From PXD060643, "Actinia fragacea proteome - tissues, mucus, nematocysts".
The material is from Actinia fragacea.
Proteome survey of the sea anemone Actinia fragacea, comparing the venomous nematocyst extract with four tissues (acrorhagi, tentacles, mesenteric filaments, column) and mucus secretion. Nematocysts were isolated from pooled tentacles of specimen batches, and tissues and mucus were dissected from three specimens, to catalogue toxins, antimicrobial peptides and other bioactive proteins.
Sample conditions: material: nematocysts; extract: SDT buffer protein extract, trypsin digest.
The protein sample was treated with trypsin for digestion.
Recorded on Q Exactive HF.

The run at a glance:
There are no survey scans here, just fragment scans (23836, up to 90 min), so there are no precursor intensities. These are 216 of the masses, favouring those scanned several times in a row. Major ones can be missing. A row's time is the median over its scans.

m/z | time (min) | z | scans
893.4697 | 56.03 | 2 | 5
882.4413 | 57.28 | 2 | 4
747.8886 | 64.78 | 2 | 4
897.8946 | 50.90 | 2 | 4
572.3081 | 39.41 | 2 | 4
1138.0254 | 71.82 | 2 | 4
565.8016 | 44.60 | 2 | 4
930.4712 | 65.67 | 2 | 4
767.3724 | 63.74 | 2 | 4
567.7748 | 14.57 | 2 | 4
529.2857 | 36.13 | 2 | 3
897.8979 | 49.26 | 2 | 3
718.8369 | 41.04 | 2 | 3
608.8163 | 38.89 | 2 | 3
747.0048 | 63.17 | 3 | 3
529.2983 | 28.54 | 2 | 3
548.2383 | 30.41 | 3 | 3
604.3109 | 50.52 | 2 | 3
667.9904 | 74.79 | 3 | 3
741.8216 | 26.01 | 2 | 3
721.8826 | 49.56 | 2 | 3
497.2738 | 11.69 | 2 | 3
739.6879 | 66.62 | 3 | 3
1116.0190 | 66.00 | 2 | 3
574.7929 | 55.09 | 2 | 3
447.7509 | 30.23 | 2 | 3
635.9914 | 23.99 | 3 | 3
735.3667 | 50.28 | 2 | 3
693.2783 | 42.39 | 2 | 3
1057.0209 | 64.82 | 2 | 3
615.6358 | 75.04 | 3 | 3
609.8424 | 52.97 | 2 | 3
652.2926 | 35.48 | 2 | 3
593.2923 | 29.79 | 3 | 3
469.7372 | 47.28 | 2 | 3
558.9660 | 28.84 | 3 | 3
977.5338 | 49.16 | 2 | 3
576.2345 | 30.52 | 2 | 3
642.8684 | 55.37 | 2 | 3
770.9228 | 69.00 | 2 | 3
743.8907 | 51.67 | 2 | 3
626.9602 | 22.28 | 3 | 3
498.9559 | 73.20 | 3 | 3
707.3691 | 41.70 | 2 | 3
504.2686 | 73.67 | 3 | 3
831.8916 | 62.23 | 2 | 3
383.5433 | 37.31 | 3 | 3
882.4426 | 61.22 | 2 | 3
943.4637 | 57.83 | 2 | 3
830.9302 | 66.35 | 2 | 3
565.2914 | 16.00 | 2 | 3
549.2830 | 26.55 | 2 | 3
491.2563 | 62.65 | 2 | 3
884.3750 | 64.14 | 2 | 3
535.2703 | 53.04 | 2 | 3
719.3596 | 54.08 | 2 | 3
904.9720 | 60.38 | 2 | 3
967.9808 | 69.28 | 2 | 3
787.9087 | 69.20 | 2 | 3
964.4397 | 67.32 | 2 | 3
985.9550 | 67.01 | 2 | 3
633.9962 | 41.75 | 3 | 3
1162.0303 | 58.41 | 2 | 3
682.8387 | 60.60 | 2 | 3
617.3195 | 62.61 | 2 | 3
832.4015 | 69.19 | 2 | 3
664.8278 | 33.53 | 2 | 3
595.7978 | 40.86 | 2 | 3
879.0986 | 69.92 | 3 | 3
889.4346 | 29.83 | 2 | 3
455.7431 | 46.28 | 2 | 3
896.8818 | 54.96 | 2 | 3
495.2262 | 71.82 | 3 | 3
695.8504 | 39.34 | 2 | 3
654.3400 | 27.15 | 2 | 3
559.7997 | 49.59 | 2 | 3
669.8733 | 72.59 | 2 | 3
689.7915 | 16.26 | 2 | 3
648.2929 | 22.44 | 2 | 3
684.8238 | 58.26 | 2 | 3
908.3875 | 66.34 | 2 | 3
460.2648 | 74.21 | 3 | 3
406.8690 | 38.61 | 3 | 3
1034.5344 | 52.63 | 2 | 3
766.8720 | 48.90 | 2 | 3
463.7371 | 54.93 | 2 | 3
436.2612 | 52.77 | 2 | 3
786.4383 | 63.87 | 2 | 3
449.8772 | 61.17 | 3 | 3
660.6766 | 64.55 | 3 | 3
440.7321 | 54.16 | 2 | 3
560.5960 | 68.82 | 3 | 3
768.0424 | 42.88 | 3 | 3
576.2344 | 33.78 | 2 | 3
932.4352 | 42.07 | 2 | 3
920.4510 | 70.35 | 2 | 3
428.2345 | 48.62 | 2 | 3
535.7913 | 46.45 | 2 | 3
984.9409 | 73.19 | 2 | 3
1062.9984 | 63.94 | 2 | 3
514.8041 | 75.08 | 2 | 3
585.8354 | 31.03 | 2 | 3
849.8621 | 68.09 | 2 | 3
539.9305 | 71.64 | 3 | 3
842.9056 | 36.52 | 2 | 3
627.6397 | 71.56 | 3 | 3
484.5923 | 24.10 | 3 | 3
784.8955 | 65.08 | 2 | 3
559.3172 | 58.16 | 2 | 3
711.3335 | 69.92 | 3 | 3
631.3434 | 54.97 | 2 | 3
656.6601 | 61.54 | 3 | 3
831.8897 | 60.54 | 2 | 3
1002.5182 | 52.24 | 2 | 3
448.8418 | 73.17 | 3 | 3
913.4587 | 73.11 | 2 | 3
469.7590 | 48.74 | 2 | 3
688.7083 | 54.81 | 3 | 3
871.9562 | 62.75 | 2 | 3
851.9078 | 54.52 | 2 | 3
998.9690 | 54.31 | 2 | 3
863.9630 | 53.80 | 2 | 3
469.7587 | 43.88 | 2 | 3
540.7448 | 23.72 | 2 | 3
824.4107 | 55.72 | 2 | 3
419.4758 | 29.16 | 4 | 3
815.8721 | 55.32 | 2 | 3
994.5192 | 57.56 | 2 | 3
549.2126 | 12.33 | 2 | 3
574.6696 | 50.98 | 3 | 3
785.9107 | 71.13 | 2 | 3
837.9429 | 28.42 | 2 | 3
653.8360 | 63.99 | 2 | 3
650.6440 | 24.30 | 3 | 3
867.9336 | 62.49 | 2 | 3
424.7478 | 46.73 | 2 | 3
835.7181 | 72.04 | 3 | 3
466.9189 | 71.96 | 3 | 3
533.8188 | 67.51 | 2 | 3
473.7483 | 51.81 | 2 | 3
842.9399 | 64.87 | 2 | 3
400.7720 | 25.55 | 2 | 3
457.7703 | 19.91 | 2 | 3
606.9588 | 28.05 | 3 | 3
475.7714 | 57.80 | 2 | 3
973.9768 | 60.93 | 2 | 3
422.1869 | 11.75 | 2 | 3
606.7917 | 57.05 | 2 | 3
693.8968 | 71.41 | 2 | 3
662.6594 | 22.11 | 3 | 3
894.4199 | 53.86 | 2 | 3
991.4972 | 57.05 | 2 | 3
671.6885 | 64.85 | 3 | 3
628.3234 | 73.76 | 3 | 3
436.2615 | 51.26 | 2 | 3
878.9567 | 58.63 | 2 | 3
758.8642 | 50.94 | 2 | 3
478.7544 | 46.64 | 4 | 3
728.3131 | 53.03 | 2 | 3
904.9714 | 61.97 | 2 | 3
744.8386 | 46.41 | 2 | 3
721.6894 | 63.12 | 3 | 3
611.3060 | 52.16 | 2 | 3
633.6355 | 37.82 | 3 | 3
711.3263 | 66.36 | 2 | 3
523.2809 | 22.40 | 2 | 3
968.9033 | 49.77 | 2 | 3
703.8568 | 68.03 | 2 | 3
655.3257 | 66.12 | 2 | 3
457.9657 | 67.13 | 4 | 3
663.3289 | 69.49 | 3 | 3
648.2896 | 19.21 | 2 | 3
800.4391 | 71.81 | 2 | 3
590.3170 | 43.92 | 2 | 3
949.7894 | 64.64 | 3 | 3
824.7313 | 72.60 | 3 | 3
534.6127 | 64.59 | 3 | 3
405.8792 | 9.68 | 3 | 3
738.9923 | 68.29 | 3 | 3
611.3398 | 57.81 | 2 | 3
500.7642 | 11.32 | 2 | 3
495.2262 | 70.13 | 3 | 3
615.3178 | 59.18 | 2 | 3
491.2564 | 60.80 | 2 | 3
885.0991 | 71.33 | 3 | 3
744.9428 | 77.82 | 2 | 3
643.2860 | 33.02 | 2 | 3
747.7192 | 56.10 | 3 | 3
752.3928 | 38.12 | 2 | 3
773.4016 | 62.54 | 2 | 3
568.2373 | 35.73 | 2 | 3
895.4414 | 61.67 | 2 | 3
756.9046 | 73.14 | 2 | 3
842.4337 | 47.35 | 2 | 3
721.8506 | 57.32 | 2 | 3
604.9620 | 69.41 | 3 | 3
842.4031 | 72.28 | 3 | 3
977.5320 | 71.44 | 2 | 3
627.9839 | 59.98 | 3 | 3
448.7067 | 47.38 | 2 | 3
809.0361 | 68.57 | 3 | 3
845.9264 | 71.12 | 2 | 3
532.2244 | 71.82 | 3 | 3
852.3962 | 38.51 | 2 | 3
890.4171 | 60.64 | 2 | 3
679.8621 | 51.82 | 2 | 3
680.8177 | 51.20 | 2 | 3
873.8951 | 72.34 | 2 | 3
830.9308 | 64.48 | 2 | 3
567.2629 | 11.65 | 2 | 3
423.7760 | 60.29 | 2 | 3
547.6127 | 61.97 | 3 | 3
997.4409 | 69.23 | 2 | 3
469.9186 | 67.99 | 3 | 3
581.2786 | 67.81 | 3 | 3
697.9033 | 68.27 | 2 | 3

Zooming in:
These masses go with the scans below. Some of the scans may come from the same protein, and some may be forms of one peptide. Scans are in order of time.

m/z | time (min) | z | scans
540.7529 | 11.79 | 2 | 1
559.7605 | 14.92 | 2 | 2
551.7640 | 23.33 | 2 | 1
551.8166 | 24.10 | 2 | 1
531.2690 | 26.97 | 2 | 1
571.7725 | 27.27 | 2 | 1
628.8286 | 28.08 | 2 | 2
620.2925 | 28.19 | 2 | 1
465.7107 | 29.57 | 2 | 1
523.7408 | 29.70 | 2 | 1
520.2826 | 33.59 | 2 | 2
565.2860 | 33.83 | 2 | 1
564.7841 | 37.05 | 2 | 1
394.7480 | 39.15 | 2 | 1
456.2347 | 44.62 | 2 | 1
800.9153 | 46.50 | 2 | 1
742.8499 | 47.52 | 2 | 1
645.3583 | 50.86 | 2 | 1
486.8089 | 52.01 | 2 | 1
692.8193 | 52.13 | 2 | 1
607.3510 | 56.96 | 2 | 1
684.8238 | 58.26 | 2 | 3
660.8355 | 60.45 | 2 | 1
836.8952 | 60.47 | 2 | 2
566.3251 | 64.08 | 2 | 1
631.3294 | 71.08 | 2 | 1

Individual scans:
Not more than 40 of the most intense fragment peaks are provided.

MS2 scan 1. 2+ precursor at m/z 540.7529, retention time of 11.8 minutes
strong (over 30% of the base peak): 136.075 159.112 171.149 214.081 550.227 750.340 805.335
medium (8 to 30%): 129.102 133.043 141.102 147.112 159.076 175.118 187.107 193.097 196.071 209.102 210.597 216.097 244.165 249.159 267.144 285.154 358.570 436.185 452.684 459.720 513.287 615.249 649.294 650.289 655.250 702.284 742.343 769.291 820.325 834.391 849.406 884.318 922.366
Leading candidate: GSSVTVNC[Carbamidomethyl]EK
Reliability: confident, 99%
Protein: AP-3 complex subunit beta (LOC116301072, A0A6P8IGS1, Actinia tenebrosa)
Fragment annotation: 147.112 y1; 436.185 y3; 550.227 y4; 649.294 y5; 750.340 y6; 849.406 y7; 129.102 y1-H2O; 459.720 y8-H2O++; 214.081 b3-H2O; 133.043 imm C(cam)

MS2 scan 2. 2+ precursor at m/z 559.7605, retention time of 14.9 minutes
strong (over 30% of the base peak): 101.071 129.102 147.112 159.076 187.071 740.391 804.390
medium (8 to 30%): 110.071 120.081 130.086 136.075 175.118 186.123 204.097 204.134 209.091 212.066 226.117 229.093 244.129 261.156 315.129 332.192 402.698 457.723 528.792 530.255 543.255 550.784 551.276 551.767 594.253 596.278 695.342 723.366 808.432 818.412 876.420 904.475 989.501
Leading candidate: DAQPLM[Oxidation]DNAK
Reliability: probable, 95%
Protein: Tubulin polymerization-promoting protein family member 2-like (LOC116298759, A0A6P8I5G1, Actinia tenebrosa)
Fragment annotation: 147.112 y1; 332.192 y3; 594.253 y5; 804.390 y7; 402.698 y7++; 187.071 b2; 315.129 b3; 129.102 y1-H2O; 130.086 y1-NH3; 530.255 y5-CH4SO; 740.391 y7-CH4SO; 457.723 y8-H2O++; 159.076 a2; 101.071 imm Q

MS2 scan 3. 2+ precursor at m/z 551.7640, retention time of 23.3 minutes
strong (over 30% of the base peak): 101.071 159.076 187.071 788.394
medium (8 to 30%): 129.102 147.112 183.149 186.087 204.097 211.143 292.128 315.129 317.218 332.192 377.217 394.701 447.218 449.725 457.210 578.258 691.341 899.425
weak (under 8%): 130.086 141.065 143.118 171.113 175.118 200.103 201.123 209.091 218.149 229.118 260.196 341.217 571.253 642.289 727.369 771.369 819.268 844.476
Relative to scan 2, the neutral mass is about 15.99 Da lighter. Shared peaks include scan 2's b2, b3, y1 and y3. Shifted by that mass, divided by the ion's charge: scan 2's y5 to 578.258, y7 to 788.394, y7++ to 394.701.
Leading candidate: DAQPLMDNAK
Reliability: confident, 99%
Protein: Tubulin polymerization-promoting protein family member 2-like (LOC116298759, A0A6P8I5G1, Actinia tenebrosa)
Fragment annotation: 147.112 y1; 218.149 y2; 332.192 y3; 447.218 y4; 578.258 y5; 691.341 y6; 788.394 y7; 394.701 y7++; 187.071 b2; 315.129 b3; 129.102 y1-H2O; 130.086 y1-NH3; 201.123 y2-NH3; 771.369 y7-NH3; 899.425 y8-NH3; 449.725 y8-H2O++; 159.076 a2; 183.149 int. PL-CO; 186.087 int. NA; 200.103 int. AQ; 211.143 int. PL; 457.210 int. PLMD; 571.253 int. PLMDN; 642.289 int. PLMDNA; 101.071 imm Q

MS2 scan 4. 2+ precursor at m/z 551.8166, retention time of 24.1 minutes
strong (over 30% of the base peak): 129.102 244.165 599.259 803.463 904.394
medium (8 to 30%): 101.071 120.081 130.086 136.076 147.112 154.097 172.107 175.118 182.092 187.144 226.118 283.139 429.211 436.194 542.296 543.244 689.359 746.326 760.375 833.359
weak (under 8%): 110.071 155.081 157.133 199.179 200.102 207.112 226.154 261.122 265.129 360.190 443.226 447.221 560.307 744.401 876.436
Leading candidate: GNKPYVSLPK
Reliability: probable, 90%
Protein: 40S ribosomal protein S4 (LOC116290685, A0A6P8HDA6, Actinia tenebrosa)
Fragment annotation: 147.112 y1; 244.165 y2; 803.463 y7; 129.102 y1-H2O; 130.086 y1-NH3; 226.154 y2-H2O; 283.139 b3-NH3; 136.076 imm Y
Probably mixed in: QAASFYC[Carbamidomethyl]TR, 2+, precursor 552.25. Ions: 175.118 y1; 200.102 b2; 436.194 y3; 599.259 y4; 746.326 y5; 833.359 y6; 904.394 y7

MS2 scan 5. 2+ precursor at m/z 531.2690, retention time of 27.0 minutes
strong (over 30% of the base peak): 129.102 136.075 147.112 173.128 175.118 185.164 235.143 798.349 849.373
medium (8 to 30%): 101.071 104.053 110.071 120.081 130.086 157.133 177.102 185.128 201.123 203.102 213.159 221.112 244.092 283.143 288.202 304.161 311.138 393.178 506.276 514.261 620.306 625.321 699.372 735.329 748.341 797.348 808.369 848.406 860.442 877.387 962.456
Leading candidate: VLNDVQDMK
Reliability: confident, 99%
Protein: Heat shock factor protein-like isoform X1 (LOC116305382, A0A6P8IV04, Actinia tenebrosa)
Fragment annotation: 147.112 y1; 393.178 y3; 620.306 y5; 735.329 y6; 849.373 y7; 962.456 y8; 213.159 b2; 129.102 y1-H2O; 130.086 y1-NH3; 185.164 a2; 101.071 imm Q; 104.053 imm M

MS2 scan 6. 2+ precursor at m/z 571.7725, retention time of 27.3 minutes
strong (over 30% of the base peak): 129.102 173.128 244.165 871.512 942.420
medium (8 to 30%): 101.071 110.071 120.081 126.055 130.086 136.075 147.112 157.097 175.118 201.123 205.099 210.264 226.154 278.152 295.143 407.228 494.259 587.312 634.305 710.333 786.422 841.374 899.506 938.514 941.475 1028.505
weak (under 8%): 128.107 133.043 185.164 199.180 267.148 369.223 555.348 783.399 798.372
Leading candidate: TVTMTDSPYK
Reliability: probable, 95%
Protein: Inorganic pyrophosphatase (LOC116288228, A0A6P8HE66, Actinia tenebrosa)
Fragment annotation: 147.112 y1; 407.228 y3; 494.259 y4; 710.333 y6; 841.374 y7; 942.420 y8; 201.123 b2; 129.102 y1-H2O; 130.086 y1-NH3; 173.128 a2; 136.075 imm Y

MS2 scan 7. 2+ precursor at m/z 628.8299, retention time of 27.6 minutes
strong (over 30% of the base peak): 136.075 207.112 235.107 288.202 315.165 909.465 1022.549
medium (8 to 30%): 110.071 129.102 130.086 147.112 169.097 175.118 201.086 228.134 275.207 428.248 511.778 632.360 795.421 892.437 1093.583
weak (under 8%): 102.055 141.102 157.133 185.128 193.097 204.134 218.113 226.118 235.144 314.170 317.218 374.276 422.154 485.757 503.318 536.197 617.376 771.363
Leading candidate: YALNYEEVKK
Reliability: confident, 99%
Protein: 40S ribosomal protein S4 (LOC116290685, A0A6P8HDA6, Actinia tenebrosa)
Fragment annotation: 147.112 y1; 275.207 y2; 374.276 y3; 503.318 y4; 632.360 y5; 795.421 y6; 909.465 y7; 1022.549 y8; 511.778 y8++; 1093.583 y9; 235.107 b2; 129.102 y1-H2O; 130.086 y1-NH3; 892.437 y7-NH3; 207.112 a2; 157.133 int. AL-CO; 185.128 int. AL; 228.134 int. LN; 422.154 int. YEE; 536.197 int. NYEE; 102.055 imm E; 136.075 imm Y

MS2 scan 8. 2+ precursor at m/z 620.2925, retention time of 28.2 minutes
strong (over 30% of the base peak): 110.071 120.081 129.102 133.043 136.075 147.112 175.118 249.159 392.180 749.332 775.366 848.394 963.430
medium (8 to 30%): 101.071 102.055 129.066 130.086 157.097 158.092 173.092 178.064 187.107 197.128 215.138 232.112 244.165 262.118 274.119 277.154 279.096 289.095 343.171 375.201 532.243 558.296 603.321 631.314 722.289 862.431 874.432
Leading candidate: LYDVQNNSMR
Reliability: probable, 90%
Protein: Mitotic checkpoint protein BUB3 (LOC116304176, A0A6P8IRF2, Actinia tenebrosa)
Fragment annotation: 175.118 y1; 749.332 y6; 848.394 y7; 963.430 y8; 277.154 b2; 392.180 b3; 158.092 y1-NH3; 249.159 a2; 101.071 imm Q; 136.075 imm Y

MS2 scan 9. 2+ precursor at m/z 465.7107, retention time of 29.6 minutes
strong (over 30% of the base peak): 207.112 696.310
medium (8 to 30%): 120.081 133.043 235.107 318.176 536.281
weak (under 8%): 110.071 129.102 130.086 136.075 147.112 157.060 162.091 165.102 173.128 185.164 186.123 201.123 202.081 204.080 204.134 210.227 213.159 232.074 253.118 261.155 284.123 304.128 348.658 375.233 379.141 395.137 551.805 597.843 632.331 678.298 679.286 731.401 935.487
Leading candidate: SFC[Carbamidomethyl]AFGGGK
Reliability: confident, 99%
Protein: Tubulin polymerization-promoting protein family member 2-like (LOC116298759, A0A6P8I5G1, Actinia tenebrosa)
Fragment annotation: 147.112 y1; 204.134 y2; 261.155 y3; 318.176 y4; 536.281 y6; 696.310 y7; 348.658 y7++; 235.107 b2; 395.137 b3; 129.102 y1-H2O; 130.086 y1-NH3; 186.123 y2-H2O; 679.286 y7-NH3; 207.112 a2; 204.080 int. C[Carbamidomethyl]A-CO; 232.074 int. C[Carbamidomethyl]A; 379.141 int. FC[Carbamidomethyl]A; 120.081 imm F; 133.043 imm C(cam)

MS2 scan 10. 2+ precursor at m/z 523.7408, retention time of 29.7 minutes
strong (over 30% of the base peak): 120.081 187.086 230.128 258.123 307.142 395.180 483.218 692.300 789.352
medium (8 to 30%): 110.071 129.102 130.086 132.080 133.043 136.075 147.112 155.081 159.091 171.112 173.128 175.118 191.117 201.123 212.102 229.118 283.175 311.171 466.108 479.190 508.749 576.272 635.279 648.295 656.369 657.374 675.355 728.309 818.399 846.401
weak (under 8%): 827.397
Leading candidate: AWPGGVGDC[Carbamidomethyl]K
Reliability: confident, 99%
Protein: Branched-chain-amino-acid aminotransferase (LOC116306378, A0A6P8J2J0, Actinia tenebrosa)
Fragment annotation: 147.112 y1; 307.142 y2; 479.190 y4; 635.279 y6; 692.300 y7; 789.352 y8; 395.180 y8++; 258.123 b2; 129.102 y1-H2O; 130.086 y1-NH3; 230.128 a2; 155.081 int. PG; 212.102 int. PGG; 311.171 int. PGGV; 483.218 int. PGGVGD; 133.043 imm C(cam); 159.091 imm W

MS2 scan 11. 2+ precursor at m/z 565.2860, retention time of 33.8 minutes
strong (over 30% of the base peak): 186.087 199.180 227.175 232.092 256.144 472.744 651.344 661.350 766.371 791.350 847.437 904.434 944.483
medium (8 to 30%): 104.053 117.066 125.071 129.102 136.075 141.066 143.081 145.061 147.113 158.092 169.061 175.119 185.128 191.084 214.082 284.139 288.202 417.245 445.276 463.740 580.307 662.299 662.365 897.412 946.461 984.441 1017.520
Leading candidate: ANPWSEQGLK
Reliability: confident, 99%
Protein: Aflatoxin B1 aldehyde reductase member 2-like (LOC116305747, A0A6P8J1B3, Actinia tenebrosa)
Fragment annotation: 147.113 y1; 445.276 y4; 661.350 y6; 847.437 y7; 944.483 y8; 472.744 y8++; 186.087 b2; 129.102 y1-H2O; 463.740 y8-H2O++; 169.061 b2-NH3; 158.092 a2

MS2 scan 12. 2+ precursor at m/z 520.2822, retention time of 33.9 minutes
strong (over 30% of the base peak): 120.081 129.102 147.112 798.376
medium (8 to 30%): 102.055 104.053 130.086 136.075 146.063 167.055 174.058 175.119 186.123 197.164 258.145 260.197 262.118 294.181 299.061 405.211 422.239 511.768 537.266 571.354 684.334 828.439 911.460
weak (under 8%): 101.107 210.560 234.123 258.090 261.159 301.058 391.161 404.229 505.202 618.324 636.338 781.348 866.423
Leading candidate: KINFDQFK
Reliability: confident, 99%
Protein: Tubulin polymerization-promoting protein family member 2-like (LOC116298759, A0A6P8I5G1, Actinia tenebrosa)
Fragment annotation: 147.112 y1; 294.181 y2; 422.239 y3; 537.266 y4; 684.334 y5; 798.376 y6; 911.460 y7; 618.324 b5; 129.102 y1-H2O; 130.086 y1-NH3; 404.229 y3-H2O; 405.211 y3-NH3; 781.348 y6-NH3; 101.107 a1; 511.768 prec-NH3++; 234.123 int. NF-CO; 262.118 int. NF; 391.161 int. FDQ; 505.202 int. NFDQ; 120.081 imm F

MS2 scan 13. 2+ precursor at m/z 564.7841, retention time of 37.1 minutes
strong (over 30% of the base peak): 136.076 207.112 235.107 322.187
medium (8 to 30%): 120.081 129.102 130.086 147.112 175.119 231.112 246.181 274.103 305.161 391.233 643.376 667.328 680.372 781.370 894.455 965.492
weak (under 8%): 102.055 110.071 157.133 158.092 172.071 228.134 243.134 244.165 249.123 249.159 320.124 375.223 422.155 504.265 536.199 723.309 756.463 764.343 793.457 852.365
Relative to scan 7, the neutral mass is about 128.09 Da lighter. Recurring here: that scan's b2 and y1. Shifted by that mass: that scan's y3 to 246.181 (y2 here), y4 to 375.223 (y3 here), y5 to 504.265 (y4 here), y6 to 667.328 (y5 here), y7 to 781.370 (y6 here).
Leading candidate: YALNYEEVK
Reliability: confident, 99%
Protein: 40S ribosomal protein S4 (LOC116290685, A0A6P8HDA6, Actinia tenebrosa)
Fragment annotation: 147.112 y1; 246.181 y2; 375.223 y3; 504.265 y4; 667.328 y5; 781.370 y6; 894.455 y7; 965.492 y8; 235.107 b2; 129.102 y1-H2O; 130.086 y1-NH3; 764.343 y6-NH3; 207.112 a2; 228.134 int. LN; 422.155 int. YEE; 536.199 int. NYEE; 102.055 imm E; 136.076 imm Y

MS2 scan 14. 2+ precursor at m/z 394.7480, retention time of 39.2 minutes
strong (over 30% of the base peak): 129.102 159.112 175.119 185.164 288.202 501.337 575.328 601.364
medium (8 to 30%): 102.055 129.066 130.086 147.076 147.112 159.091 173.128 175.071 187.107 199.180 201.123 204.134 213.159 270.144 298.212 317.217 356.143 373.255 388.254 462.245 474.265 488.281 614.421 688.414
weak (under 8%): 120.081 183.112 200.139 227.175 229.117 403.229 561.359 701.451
Leading candidate: SSLLALGK
Reliability: confident, 99%
Protein: Branched-chain-amino-acid aminotransferase (LOC116306378, A0A6P8J2J0, Actinia tenebrosa)
Fragment annotation: 147.112 y1; 204.134 y2; 317.217 y3; 388.254 y4; 501.337 y5; 614.421 y6; 701.451 y7; 175.071 b2; 129.102 y1-H2O; 130.086 y1-NH3; 187.107 y2-NH3; 270.144 b3-H2O; 147.076 a2; 298.212 int. LLA

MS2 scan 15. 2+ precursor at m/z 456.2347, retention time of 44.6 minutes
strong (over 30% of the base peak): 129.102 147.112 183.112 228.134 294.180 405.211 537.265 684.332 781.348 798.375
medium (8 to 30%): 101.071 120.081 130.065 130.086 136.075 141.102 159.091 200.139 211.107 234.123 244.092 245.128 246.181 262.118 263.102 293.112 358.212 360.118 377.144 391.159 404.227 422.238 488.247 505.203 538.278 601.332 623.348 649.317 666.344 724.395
Against scan 12, the neutral mass is about 128.10 Da lighter. The peaks in common include that scan's y1, y2, y3, y4, y5 and y6.
Leading candidate: INFDQFK
Reliability: confident, 99%
Protein: Tubulin polymerization-promoting protein family member 2-like (LOC116298759, A0A6P8I5G1, Actinia tenebrosa)
Fragment annotation: 147.112 y1; 294.180 y2; 422.238 y3; 537.265 y4; 684.332 y5; 798.375 y6; 228.134 b2; 129.102 y1-H2O; 130.086 y1-NH3; 404.227 y3-H2O; 405.211 y3-NH3; 781.348 y6-NH3; 211.107 b2-NH3; 200.139 a2; 234.123 int. NF-CO; 244.092 int. DQ; 262.118 int. NF; 263.102 int. FD; 377.144 int. NFD; 391.159 int. FDQ; 505.203 int. NFDQ; 101.071 imm Q; 120.081 imm F

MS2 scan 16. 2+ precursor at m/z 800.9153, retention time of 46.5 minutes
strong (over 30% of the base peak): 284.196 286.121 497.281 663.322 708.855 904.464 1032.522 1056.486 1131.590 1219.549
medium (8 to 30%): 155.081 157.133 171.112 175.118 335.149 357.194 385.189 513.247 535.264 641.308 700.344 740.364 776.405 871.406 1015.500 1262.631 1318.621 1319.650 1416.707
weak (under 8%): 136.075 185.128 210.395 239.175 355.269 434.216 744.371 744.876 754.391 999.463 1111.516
Leading candidate: IAPGMVQQIQTVC[Carbamidomethyl]R
Reliability: confident, 99%
Protein: DnaJ homolog subfamily A member 1 (LOC116301136, A0A6P8IH77, Actinia tenebrosa)
Fragment annotation: 175.118 y1; 335.149 y2; 434.216 y3; 535.264 y4; 663.322 y5; 776.405 y6; 904.464 y7; 1032.522 y8; 1131.590 y9; 1262.631 y10; 1319.650 y11; 1416.707 y12; 708.855 y12++; 744.371 y13++; 185.128 b2; 1015.500 y8-NH3; 700.344 y12-NH3++; 157.133 a2; 155.081 int. PG; 286.121 int. PGM; 385.189 int. PGMV; 513.247 int. PGMVQ; 641.308 int. PGMVQQ; 744.876 y13++ 13C
Probably mixed in: VALVYGQMNEPPGAR, 2+, precursor 801.41. Ions: 171.112 b2; 284.196 b3; 497.281 y5; 740.364 y7; 871.406 y8; 999.463 y9; 1056.486 y10; 1219.549 y11; 1318.621 y12

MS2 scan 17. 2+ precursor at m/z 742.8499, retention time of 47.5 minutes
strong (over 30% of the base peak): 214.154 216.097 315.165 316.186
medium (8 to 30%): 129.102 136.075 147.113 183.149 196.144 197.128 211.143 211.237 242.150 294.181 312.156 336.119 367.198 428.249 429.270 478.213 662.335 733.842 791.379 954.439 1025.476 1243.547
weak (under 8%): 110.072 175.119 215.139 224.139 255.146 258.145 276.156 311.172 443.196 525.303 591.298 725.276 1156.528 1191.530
Leading candidate: QISMAYEALSDEK
Reliability: confident, 99%
Protein: DnaJ homolog subfamily A member 1 (LOC116301136, A0A6P8IH77, Actinia tenebrosa)
Fragment annotation: 147.113 y1; 276.156 y2; 478.213 y4; 591.298 y5; 662.335 y6; 791.379 y7; 954.439 y8; 1025.476 y9; 1156.528 y10; 1243.547 y11; 242.150 b2; 129.102 y1-H2O; 258.145 y2-H2O; 224.139 b2-H2O; 311.172 b3-H2O; 312.156 b3-NH3; 443.196 b4-NH3; 1191.530 b11-H2O; 214.154 a2; 733.842 prec-H2O++; 136.075 imm Y

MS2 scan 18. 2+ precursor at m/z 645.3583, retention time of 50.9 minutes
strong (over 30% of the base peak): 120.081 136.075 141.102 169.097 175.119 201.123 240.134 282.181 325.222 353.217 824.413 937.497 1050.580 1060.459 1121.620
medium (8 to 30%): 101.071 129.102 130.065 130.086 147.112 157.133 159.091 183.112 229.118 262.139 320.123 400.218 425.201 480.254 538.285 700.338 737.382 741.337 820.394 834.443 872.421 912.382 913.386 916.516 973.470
Leading candidate: APAILSAQLYDK
Reliability: confident, 99%
Protein: Acetylcholinesterase-like (LOC116305866, A0A6P8J1W5, Actinia tenebrosa)
Fragment annotation: 147.112 y1; 262.139 y2; 425.201 y3; 538.285 y4; 737.382 y6; 824.413 y7; 937.497 y8; 1050.580 y9; 1121.620 y10; 169.097 b2; 240.134 b3; 353.217 b4; 129.102 y1-H2O; 130.086 y1-NH3; 141.102 a2; 325.222 a4; 183.112 int. LS-H2O; 201.123 int. LS; 282.181 int. PAI; 400.218 int. LSAQ; 101.071 imm Q; 136.075 imm Y

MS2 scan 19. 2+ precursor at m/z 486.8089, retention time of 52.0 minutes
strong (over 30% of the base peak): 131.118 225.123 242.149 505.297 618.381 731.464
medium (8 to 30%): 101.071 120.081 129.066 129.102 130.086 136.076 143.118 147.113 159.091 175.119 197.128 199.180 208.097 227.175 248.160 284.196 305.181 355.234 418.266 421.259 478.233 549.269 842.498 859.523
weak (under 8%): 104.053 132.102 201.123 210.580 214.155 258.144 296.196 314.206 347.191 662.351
Leading candidate: LQILSLGTK
Reliability: confident, 99%
Protein: AP-3 complex subunit beta (LOC116301072, A0A6P8IGS1, Actinia tenebrosa)
Fragment annotation: 147.113 y1; 248.160 y2; 305.181 y3; 418.266 y4; 505.297 y5; 618.381 y6; 731.464 y7; 859.523 y8; 242.149 b2; 355.234 b3; 129.102 y1-H2O; 130.086 y1-NH3; 201.123 y4-NH3++; 842.498 y8-NH3; 421.259 y8-H2O++; 225.123 b2-NH3; 214.155 a2; 199.180 int. IL-CO; 227.175 int. IL; 258.144 int. SLG; 296.196 int. ILS-H2O; 314.206 int. ILS; 101.071 imm Q

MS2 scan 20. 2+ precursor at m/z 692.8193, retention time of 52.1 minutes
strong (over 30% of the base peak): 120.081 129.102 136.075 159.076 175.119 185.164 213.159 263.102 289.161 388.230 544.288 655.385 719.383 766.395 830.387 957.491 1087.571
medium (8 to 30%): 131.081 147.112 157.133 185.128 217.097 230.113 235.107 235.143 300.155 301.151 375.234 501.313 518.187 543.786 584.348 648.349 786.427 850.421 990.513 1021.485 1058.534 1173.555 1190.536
Leading candidate: FDTGNMAM[Oxidation]IVGGR
Reliability: confident, 99%
Protein: 40S ribosomal protein S4 (LOC116290685, A0A6P8HDA6, Actinia tenebrosa)
Fragment annotation: 175.119 y1; 289.161 y3; 388.230 y4; 501.313 y5; 648.349 y6; 719.383 y7; 850.421 y8; 1021.485 y10; 263.102 b2; 584.348 y6-CH4SO; 655.385 y7-CH4SO; 786.427 y8-CH4SO; 957.491 y10-CH4SO; 1058.534 y11-CH4SO; 518.187 b5-NH3; 235.107 a2; 120.081 imm F

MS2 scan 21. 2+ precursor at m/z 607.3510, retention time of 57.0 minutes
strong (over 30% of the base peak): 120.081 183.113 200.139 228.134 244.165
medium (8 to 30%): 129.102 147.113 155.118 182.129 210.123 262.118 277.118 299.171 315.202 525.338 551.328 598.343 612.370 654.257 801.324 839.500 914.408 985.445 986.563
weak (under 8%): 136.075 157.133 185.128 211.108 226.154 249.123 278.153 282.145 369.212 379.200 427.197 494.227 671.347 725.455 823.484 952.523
Leading candidate: QVFNLSPLAPK
Reliability: confident, 99%
Protein: Uncharacterized protein LOC116288635 (LOC116288635, A0A6P8H4P1, Actinia tenebrosa)
Fragment annotation: 147.113 y1; 244.165 y2; 315.202 y3; 525.338 y5; 612.370 y6; 725.455 y7; 839.500 y8; 986.563 y9; 228.134 b2; 129.102 y1-H2O; 226.154 y2-H2O; 210.123 b2-H2O; 211.108 b2-NH3; 671.347 b6-H2O; 952.523 b9-H2O; 200.139 a2; 598.343 prec-H2O++; 157.133 int. LA-CO; 185.128 int. LA; 262.118 int. FN; 369.212 int. SPLA; 120.081 imm F
Probably mixed in: NLALFC[Carbamidomethyl]DTMK, 2+, precursor 606.79. Ions: 278.153 y2; 299.171 b3; 379.200 y3; 494.227 y4; 654.257 y5; 801.324 y6; 914.408 y7; 985.445 y8

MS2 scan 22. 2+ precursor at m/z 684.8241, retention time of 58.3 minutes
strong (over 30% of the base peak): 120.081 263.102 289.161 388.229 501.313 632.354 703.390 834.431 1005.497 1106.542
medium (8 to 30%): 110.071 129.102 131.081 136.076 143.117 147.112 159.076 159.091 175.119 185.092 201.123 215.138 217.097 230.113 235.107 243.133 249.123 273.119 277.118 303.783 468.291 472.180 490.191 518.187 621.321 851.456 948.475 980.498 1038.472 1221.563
Relative to scan 20, this peptide measures about 15.99 Da lighter. Shared peaks include that scan's b2, y1, y3, y4 and y5. Moved by the same mass: scan 20's y6 to 632.354, y7 to 703.390, y8 to 834.431, y10 to 1005.497.
Leading candidate: FDTGNMAMIVGGR
Reliability: confident, 99%
Protein: 40S ribosomal protein S4 (LOC116290685, A0A6P8HDA6, Actinia tenebrosa)
Fragment annotation: 175.119 y1; 289.161 y3; 388.229 y4; 501.313 y5; 632.354 y6; 703.390 y7; 834.431 y8; 948.475 y9; 1005.497 y10; 1106.542 y11; 1221.563 y12; 263.102 b2; 518.187 b5-NH3; 235.107 a2; 131.081 int. TG-CO; 159.076 int. TG; 273.119 int. TGN; 120.081 imm F

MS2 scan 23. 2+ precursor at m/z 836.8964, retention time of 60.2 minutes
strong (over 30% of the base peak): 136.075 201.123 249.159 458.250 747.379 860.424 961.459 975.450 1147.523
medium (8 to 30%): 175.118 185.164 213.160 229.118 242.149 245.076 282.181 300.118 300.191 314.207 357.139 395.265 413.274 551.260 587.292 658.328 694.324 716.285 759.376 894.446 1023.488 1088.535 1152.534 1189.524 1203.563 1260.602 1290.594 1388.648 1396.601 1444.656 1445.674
Leading candidate: DLGPSDIDTTAEPWR
Reliability: likely, 75%
Also possible: another sequence or form (unlikely, 25%)
Fragment annotation: 175.118 y1; 458.250 y3; 587.292 y4; 658.328 y5; 759.376 y6; 860.424 y7; 975.450 y8; 1088.535 y9; 1203.563 y10; 1290.594 y11; 694.324 y12++; 1444.656 y13; 229.118 b2; 201.123 a2; 300.118 int. PSD; 357.139 int. GPSD

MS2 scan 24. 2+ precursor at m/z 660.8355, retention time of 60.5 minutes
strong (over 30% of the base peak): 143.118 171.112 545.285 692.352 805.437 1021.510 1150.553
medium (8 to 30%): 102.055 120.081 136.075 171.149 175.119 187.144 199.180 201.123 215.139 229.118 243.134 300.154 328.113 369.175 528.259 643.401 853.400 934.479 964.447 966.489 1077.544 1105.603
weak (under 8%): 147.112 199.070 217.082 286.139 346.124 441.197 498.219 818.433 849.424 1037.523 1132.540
Leading candidate: AVESELFPC[Carbamidomethyl]LR
Reliability: confident, 99%
Protein: Aflatoxin B1 aldehyde reductase member 2-like (LOC116305747, A0A6P8J1B3, Actinia tenebrosa)
Fragment annotation: 175.119 y1; 545.285 y4; 692.352 y5; 805.437 y6; 934.479 y7; 1021.510 y8; 1150.553 y9; 171.112 b2; 300.154 b3; 528.259 y4-NH3; 1132.540 y9-H2O; 369.175 b4-H2O; 498.219 b5-H2O; 143.118 a2; 199.070 int. ES-H2O; 201.123 int. VE-CO; 215.139 int. EL-CO; 217.082 int. ES; 229.118 int. VE; 243.134 int. EL; 328.113 int. ESE-H2O; 346.124 int. ESE; 102.055 imm E; 120.081 imm F

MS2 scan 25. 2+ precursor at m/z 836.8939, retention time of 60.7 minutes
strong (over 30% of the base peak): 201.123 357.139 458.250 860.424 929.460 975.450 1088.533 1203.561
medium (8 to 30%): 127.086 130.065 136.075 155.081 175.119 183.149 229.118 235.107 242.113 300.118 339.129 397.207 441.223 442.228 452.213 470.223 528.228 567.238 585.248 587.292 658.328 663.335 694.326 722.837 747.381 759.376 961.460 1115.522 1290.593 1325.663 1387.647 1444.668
Leading candidate: DLGPSDIDTTAEPWR
Reliability: likely, 75%
Also possible: another sequence or form (unlikely, 25%)
Fragment annotation: 175.119 y1; 458.250 y3; 587.292 y4; 658.328 y5; 759.376 y6; 860.424 y7; 975.450 y8; 1088.533 y9; 1203.561 y10; 1290.593 y11; 1387.647 y12; 694.326 y12++; 1444.668 y13; 722.837 y13++; 229.118 b2; 470.223 b5; 585.248 b6; 441.223 y3-NH3; 452.213 b5-H2O; 567.238 b6-H2O; 201.123 a2; 442.228 a5; 127.086 int. GP-CO; 155.081 int. GP; 242.113 int. GPS; 300.118 int. PSD; 357.139 int. GPSD; 528.228 int. PSDID

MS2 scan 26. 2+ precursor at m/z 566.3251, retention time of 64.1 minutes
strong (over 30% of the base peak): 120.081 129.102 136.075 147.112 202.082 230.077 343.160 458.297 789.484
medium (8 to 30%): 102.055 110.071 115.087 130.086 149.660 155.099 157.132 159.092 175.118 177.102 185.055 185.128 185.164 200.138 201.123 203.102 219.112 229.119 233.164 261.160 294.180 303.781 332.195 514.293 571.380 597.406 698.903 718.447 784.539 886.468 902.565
Leading candidate: NDIAFLPTLK
Reliability: confident, 99%
Protein: Thioredoxin domain-containing protein 5 homolog (LOC116299416, A0A6P8ID50, Actinia tenebrosa)
Fragment annotation: 147.112 y1; 458.297 y4; 571.380 y5; 718.447 y6; 789.484 y7; 902.565 y8; 230.077 b2; 343.160 b3; 129.102 y1-H2O; 130.086 y1-NH3; 202.082 a2; 157.132 int. IA-CO; 185.128 int. IA; 201.123 int. DI-CO; 219.112 int. AF; 229.119 int. DI; 233.164 int. FL-CO; 261.160 int. FL; 332.195 int. IAF; 120.081 imm F

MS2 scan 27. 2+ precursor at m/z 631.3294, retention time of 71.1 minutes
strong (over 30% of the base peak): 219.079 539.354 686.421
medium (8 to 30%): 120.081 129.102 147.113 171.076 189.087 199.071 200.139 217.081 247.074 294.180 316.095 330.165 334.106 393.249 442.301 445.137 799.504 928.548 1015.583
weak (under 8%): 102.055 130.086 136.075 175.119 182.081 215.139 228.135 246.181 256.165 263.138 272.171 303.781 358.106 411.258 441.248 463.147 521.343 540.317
Leading candidate: DMSELFPPVVK
Reliability: confident, 99%
Protein: AP-3 complex subunit beta (LOC116301072, A0A6P8IGS1, Actinia tenebrosa)
Fragment annotation: 147.113 y1; 246.181 y2; 442.301 y4; 539.354 y5; 686.421 y6; 799.504 y7; 928.548 y8; 1015.583 y9; 247.074 b2; 334.106 b3; 463.147 b4; 129.102 y1-H2O; 130.086 y1-NH3; 316.095 b3-H2O; 445.137 b4-H2O; 219.079 a2; 189.087 int. SE-CO; 199.071 int. SE-H2O; 217.081 int. SE; 294.180 int. PPV; 330.165 int. SEL; 393.249 int. PPVV; 441.248 int. FPPV; 102.055 imm E; 120.081 imm F

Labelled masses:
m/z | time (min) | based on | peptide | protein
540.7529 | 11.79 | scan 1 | GSSVTVNC[Carbamidomethyl]EK | AP-3 complex subunit beta (A0A6P8IGS1)
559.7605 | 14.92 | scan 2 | DAQPLM[Oxidation]DNAK | Tubulin polymerization-promoting protein family member 2-like (A0A6P8I5G1)
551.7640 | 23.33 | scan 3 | DAQPLMDNAK | Tubulin polymerization-promoting protein family member 2-like (A0A6P8I5G1)
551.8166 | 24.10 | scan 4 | GNKPYVSLPK | 40S ribosomal protein S4 (A0A6P8HDA6)
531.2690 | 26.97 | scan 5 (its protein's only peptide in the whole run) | VLNDVQDMK | Heat shock factor protein-like isoform X1 (A0A6P8IV04) (rests on one peptide)
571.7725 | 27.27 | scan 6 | TVTMTDSPYK | Inorganic pyrophosphatase (A0A6P8HE66)
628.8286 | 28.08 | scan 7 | YALNYEEVKK | 40S ribosomal protein S4 (A0A6P8HDA6)
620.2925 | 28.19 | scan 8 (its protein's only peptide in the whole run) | LYDVQNNSMR | Mitotic checkpoint protein BUB3 (A0A6P8IRF2) (rests on one peptide)
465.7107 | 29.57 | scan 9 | SFC[Carbamidomethyl]AFGGGK | Tubulin polymerization-promoting protein family member 2-like (A0A6P8I5G1)
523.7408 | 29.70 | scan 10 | AWPGGVGDC[Carbamidomethyl]K | Branched-chain-amino-acid aminotransferase (A0A6P8J2J0)
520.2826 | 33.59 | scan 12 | KINFDQFK | Tubulin polymerization-promoting protein family member 2-like (A0A6P8I5G1)
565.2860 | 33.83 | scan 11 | ANPWSEQGLK | Aflatoxin B1 aldehyde reductase member 2-like (A0A6P8J1B3)
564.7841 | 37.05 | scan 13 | YALNYEEVK | 40S ribosomal protein S4 (A0A6P8HDA6)
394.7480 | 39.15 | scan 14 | SSLLALGK | Branched-chain-amino-acid aminotransferase (A0A6P8J2J0)
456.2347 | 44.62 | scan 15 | INFDQFK | Tubulin polymerization-promoting protein family member 2-like (A0A6P8I5G1)
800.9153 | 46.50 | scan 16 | IAPGMVQQIQTVC[Carbamidomethyl]R | DnaJ homolog subfamily A member 1 (A0A6P8IH77)
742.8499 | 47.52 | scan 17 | QISMAYEALSDEK | DnaJ homolog subfamily A member 1 (A0A6P8IH77)
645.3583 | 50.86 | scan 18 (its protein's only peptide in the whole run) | APAILSAQLYDK | Acetylcholinesterase-like (A0A6P8J1W5) (rests on one peptide)
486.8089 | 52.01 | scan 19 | LQILSLGTK | AP-3 complex subunit beta (A0A6P8IGS1)
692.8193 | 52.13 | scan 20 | FDTGNMAM[Oxidation]IVGGR | 40S ribosomal protein S4 (A0A6P8HDA6)
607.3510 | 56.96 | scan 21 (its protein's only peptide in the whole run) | QVFNLSPLAPK | Uncharacterized protein LOC116288635 (A0A6P8H4P1) (rests on one peptide)
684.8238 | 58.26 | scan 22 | FDTGNMAMIVGGR | 40S ribosomal protein S4 (A0A6P8HDA6)
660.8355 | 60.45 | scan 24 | AVESELFPC[Carbamidomethyl]LR | Aflatoxin B1 aldehyde reductase member 2-like (A0A6P8J1B3)
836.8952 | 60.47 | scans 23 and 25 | DLGPSDIDTTAEPWR (uncertain) | -
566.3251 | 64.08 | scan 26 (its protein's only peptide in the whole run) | NDIAFLPTLK | Thioredoxin domain-containing protein 5 homolog (A0A6P8ID50) (rests on one peptide)
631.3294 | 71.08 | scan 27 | DMSELFPPVVK | AP-3 complex subunit beta (A0A6P8IGS1)

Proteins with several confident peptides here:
- Scans 1, 19 and 27: 3 peptides of AP-3 complex subunit beta (LOC116301072, A0A6P8IGS1, Actinia tenebrosa). These scans cover residues 61-71, 528-536 and 1041-1050 of its 1067 residues.
- Scans 2, 3, 9, 12 and 15: 4 peptides of Tubulin polymerization-promoting protein family member 2-like (LOC116298759, A0A6P8I5G1, Actinia tenebrosa). These scans cover residues 12-30 and 66-73 of its 171 residues.
- Scans 4, 7, 13, 20 and 22: 4 peptides of 40S ribosomal protein S4 (LOC116290685, A0A6P8HDA6, Actinia tenebrosa). These scans cover residues 82-91, 203-215 and 259-268 of its 290 residues.
- Scans 10 and 14: 2 peptides of Branched-chain-amino-acid aminotransferase (LOC116306378, A0A6P8J2J0, Actinia tenebrosa). These scans cover residues 116-125 and 195-202 of its 232 residues.
- Scans 11 and 24: 2 peptides of Aflatoxin B1 aldehyde reductase member 2-like (LOC116305747, A0A6P8J1B3, Actinia tenebrosa). These scans cover residues 66-75 and 166-176 of its 320 residues.
- Scans 16 and 17: 2 peptides of DnaJ homolog subfamily A member 1 (LOC116301136, A0A6P8IH77, Actinia tenebrosa). These scans cover residues 47-59 and 165-178 of its 358 residues.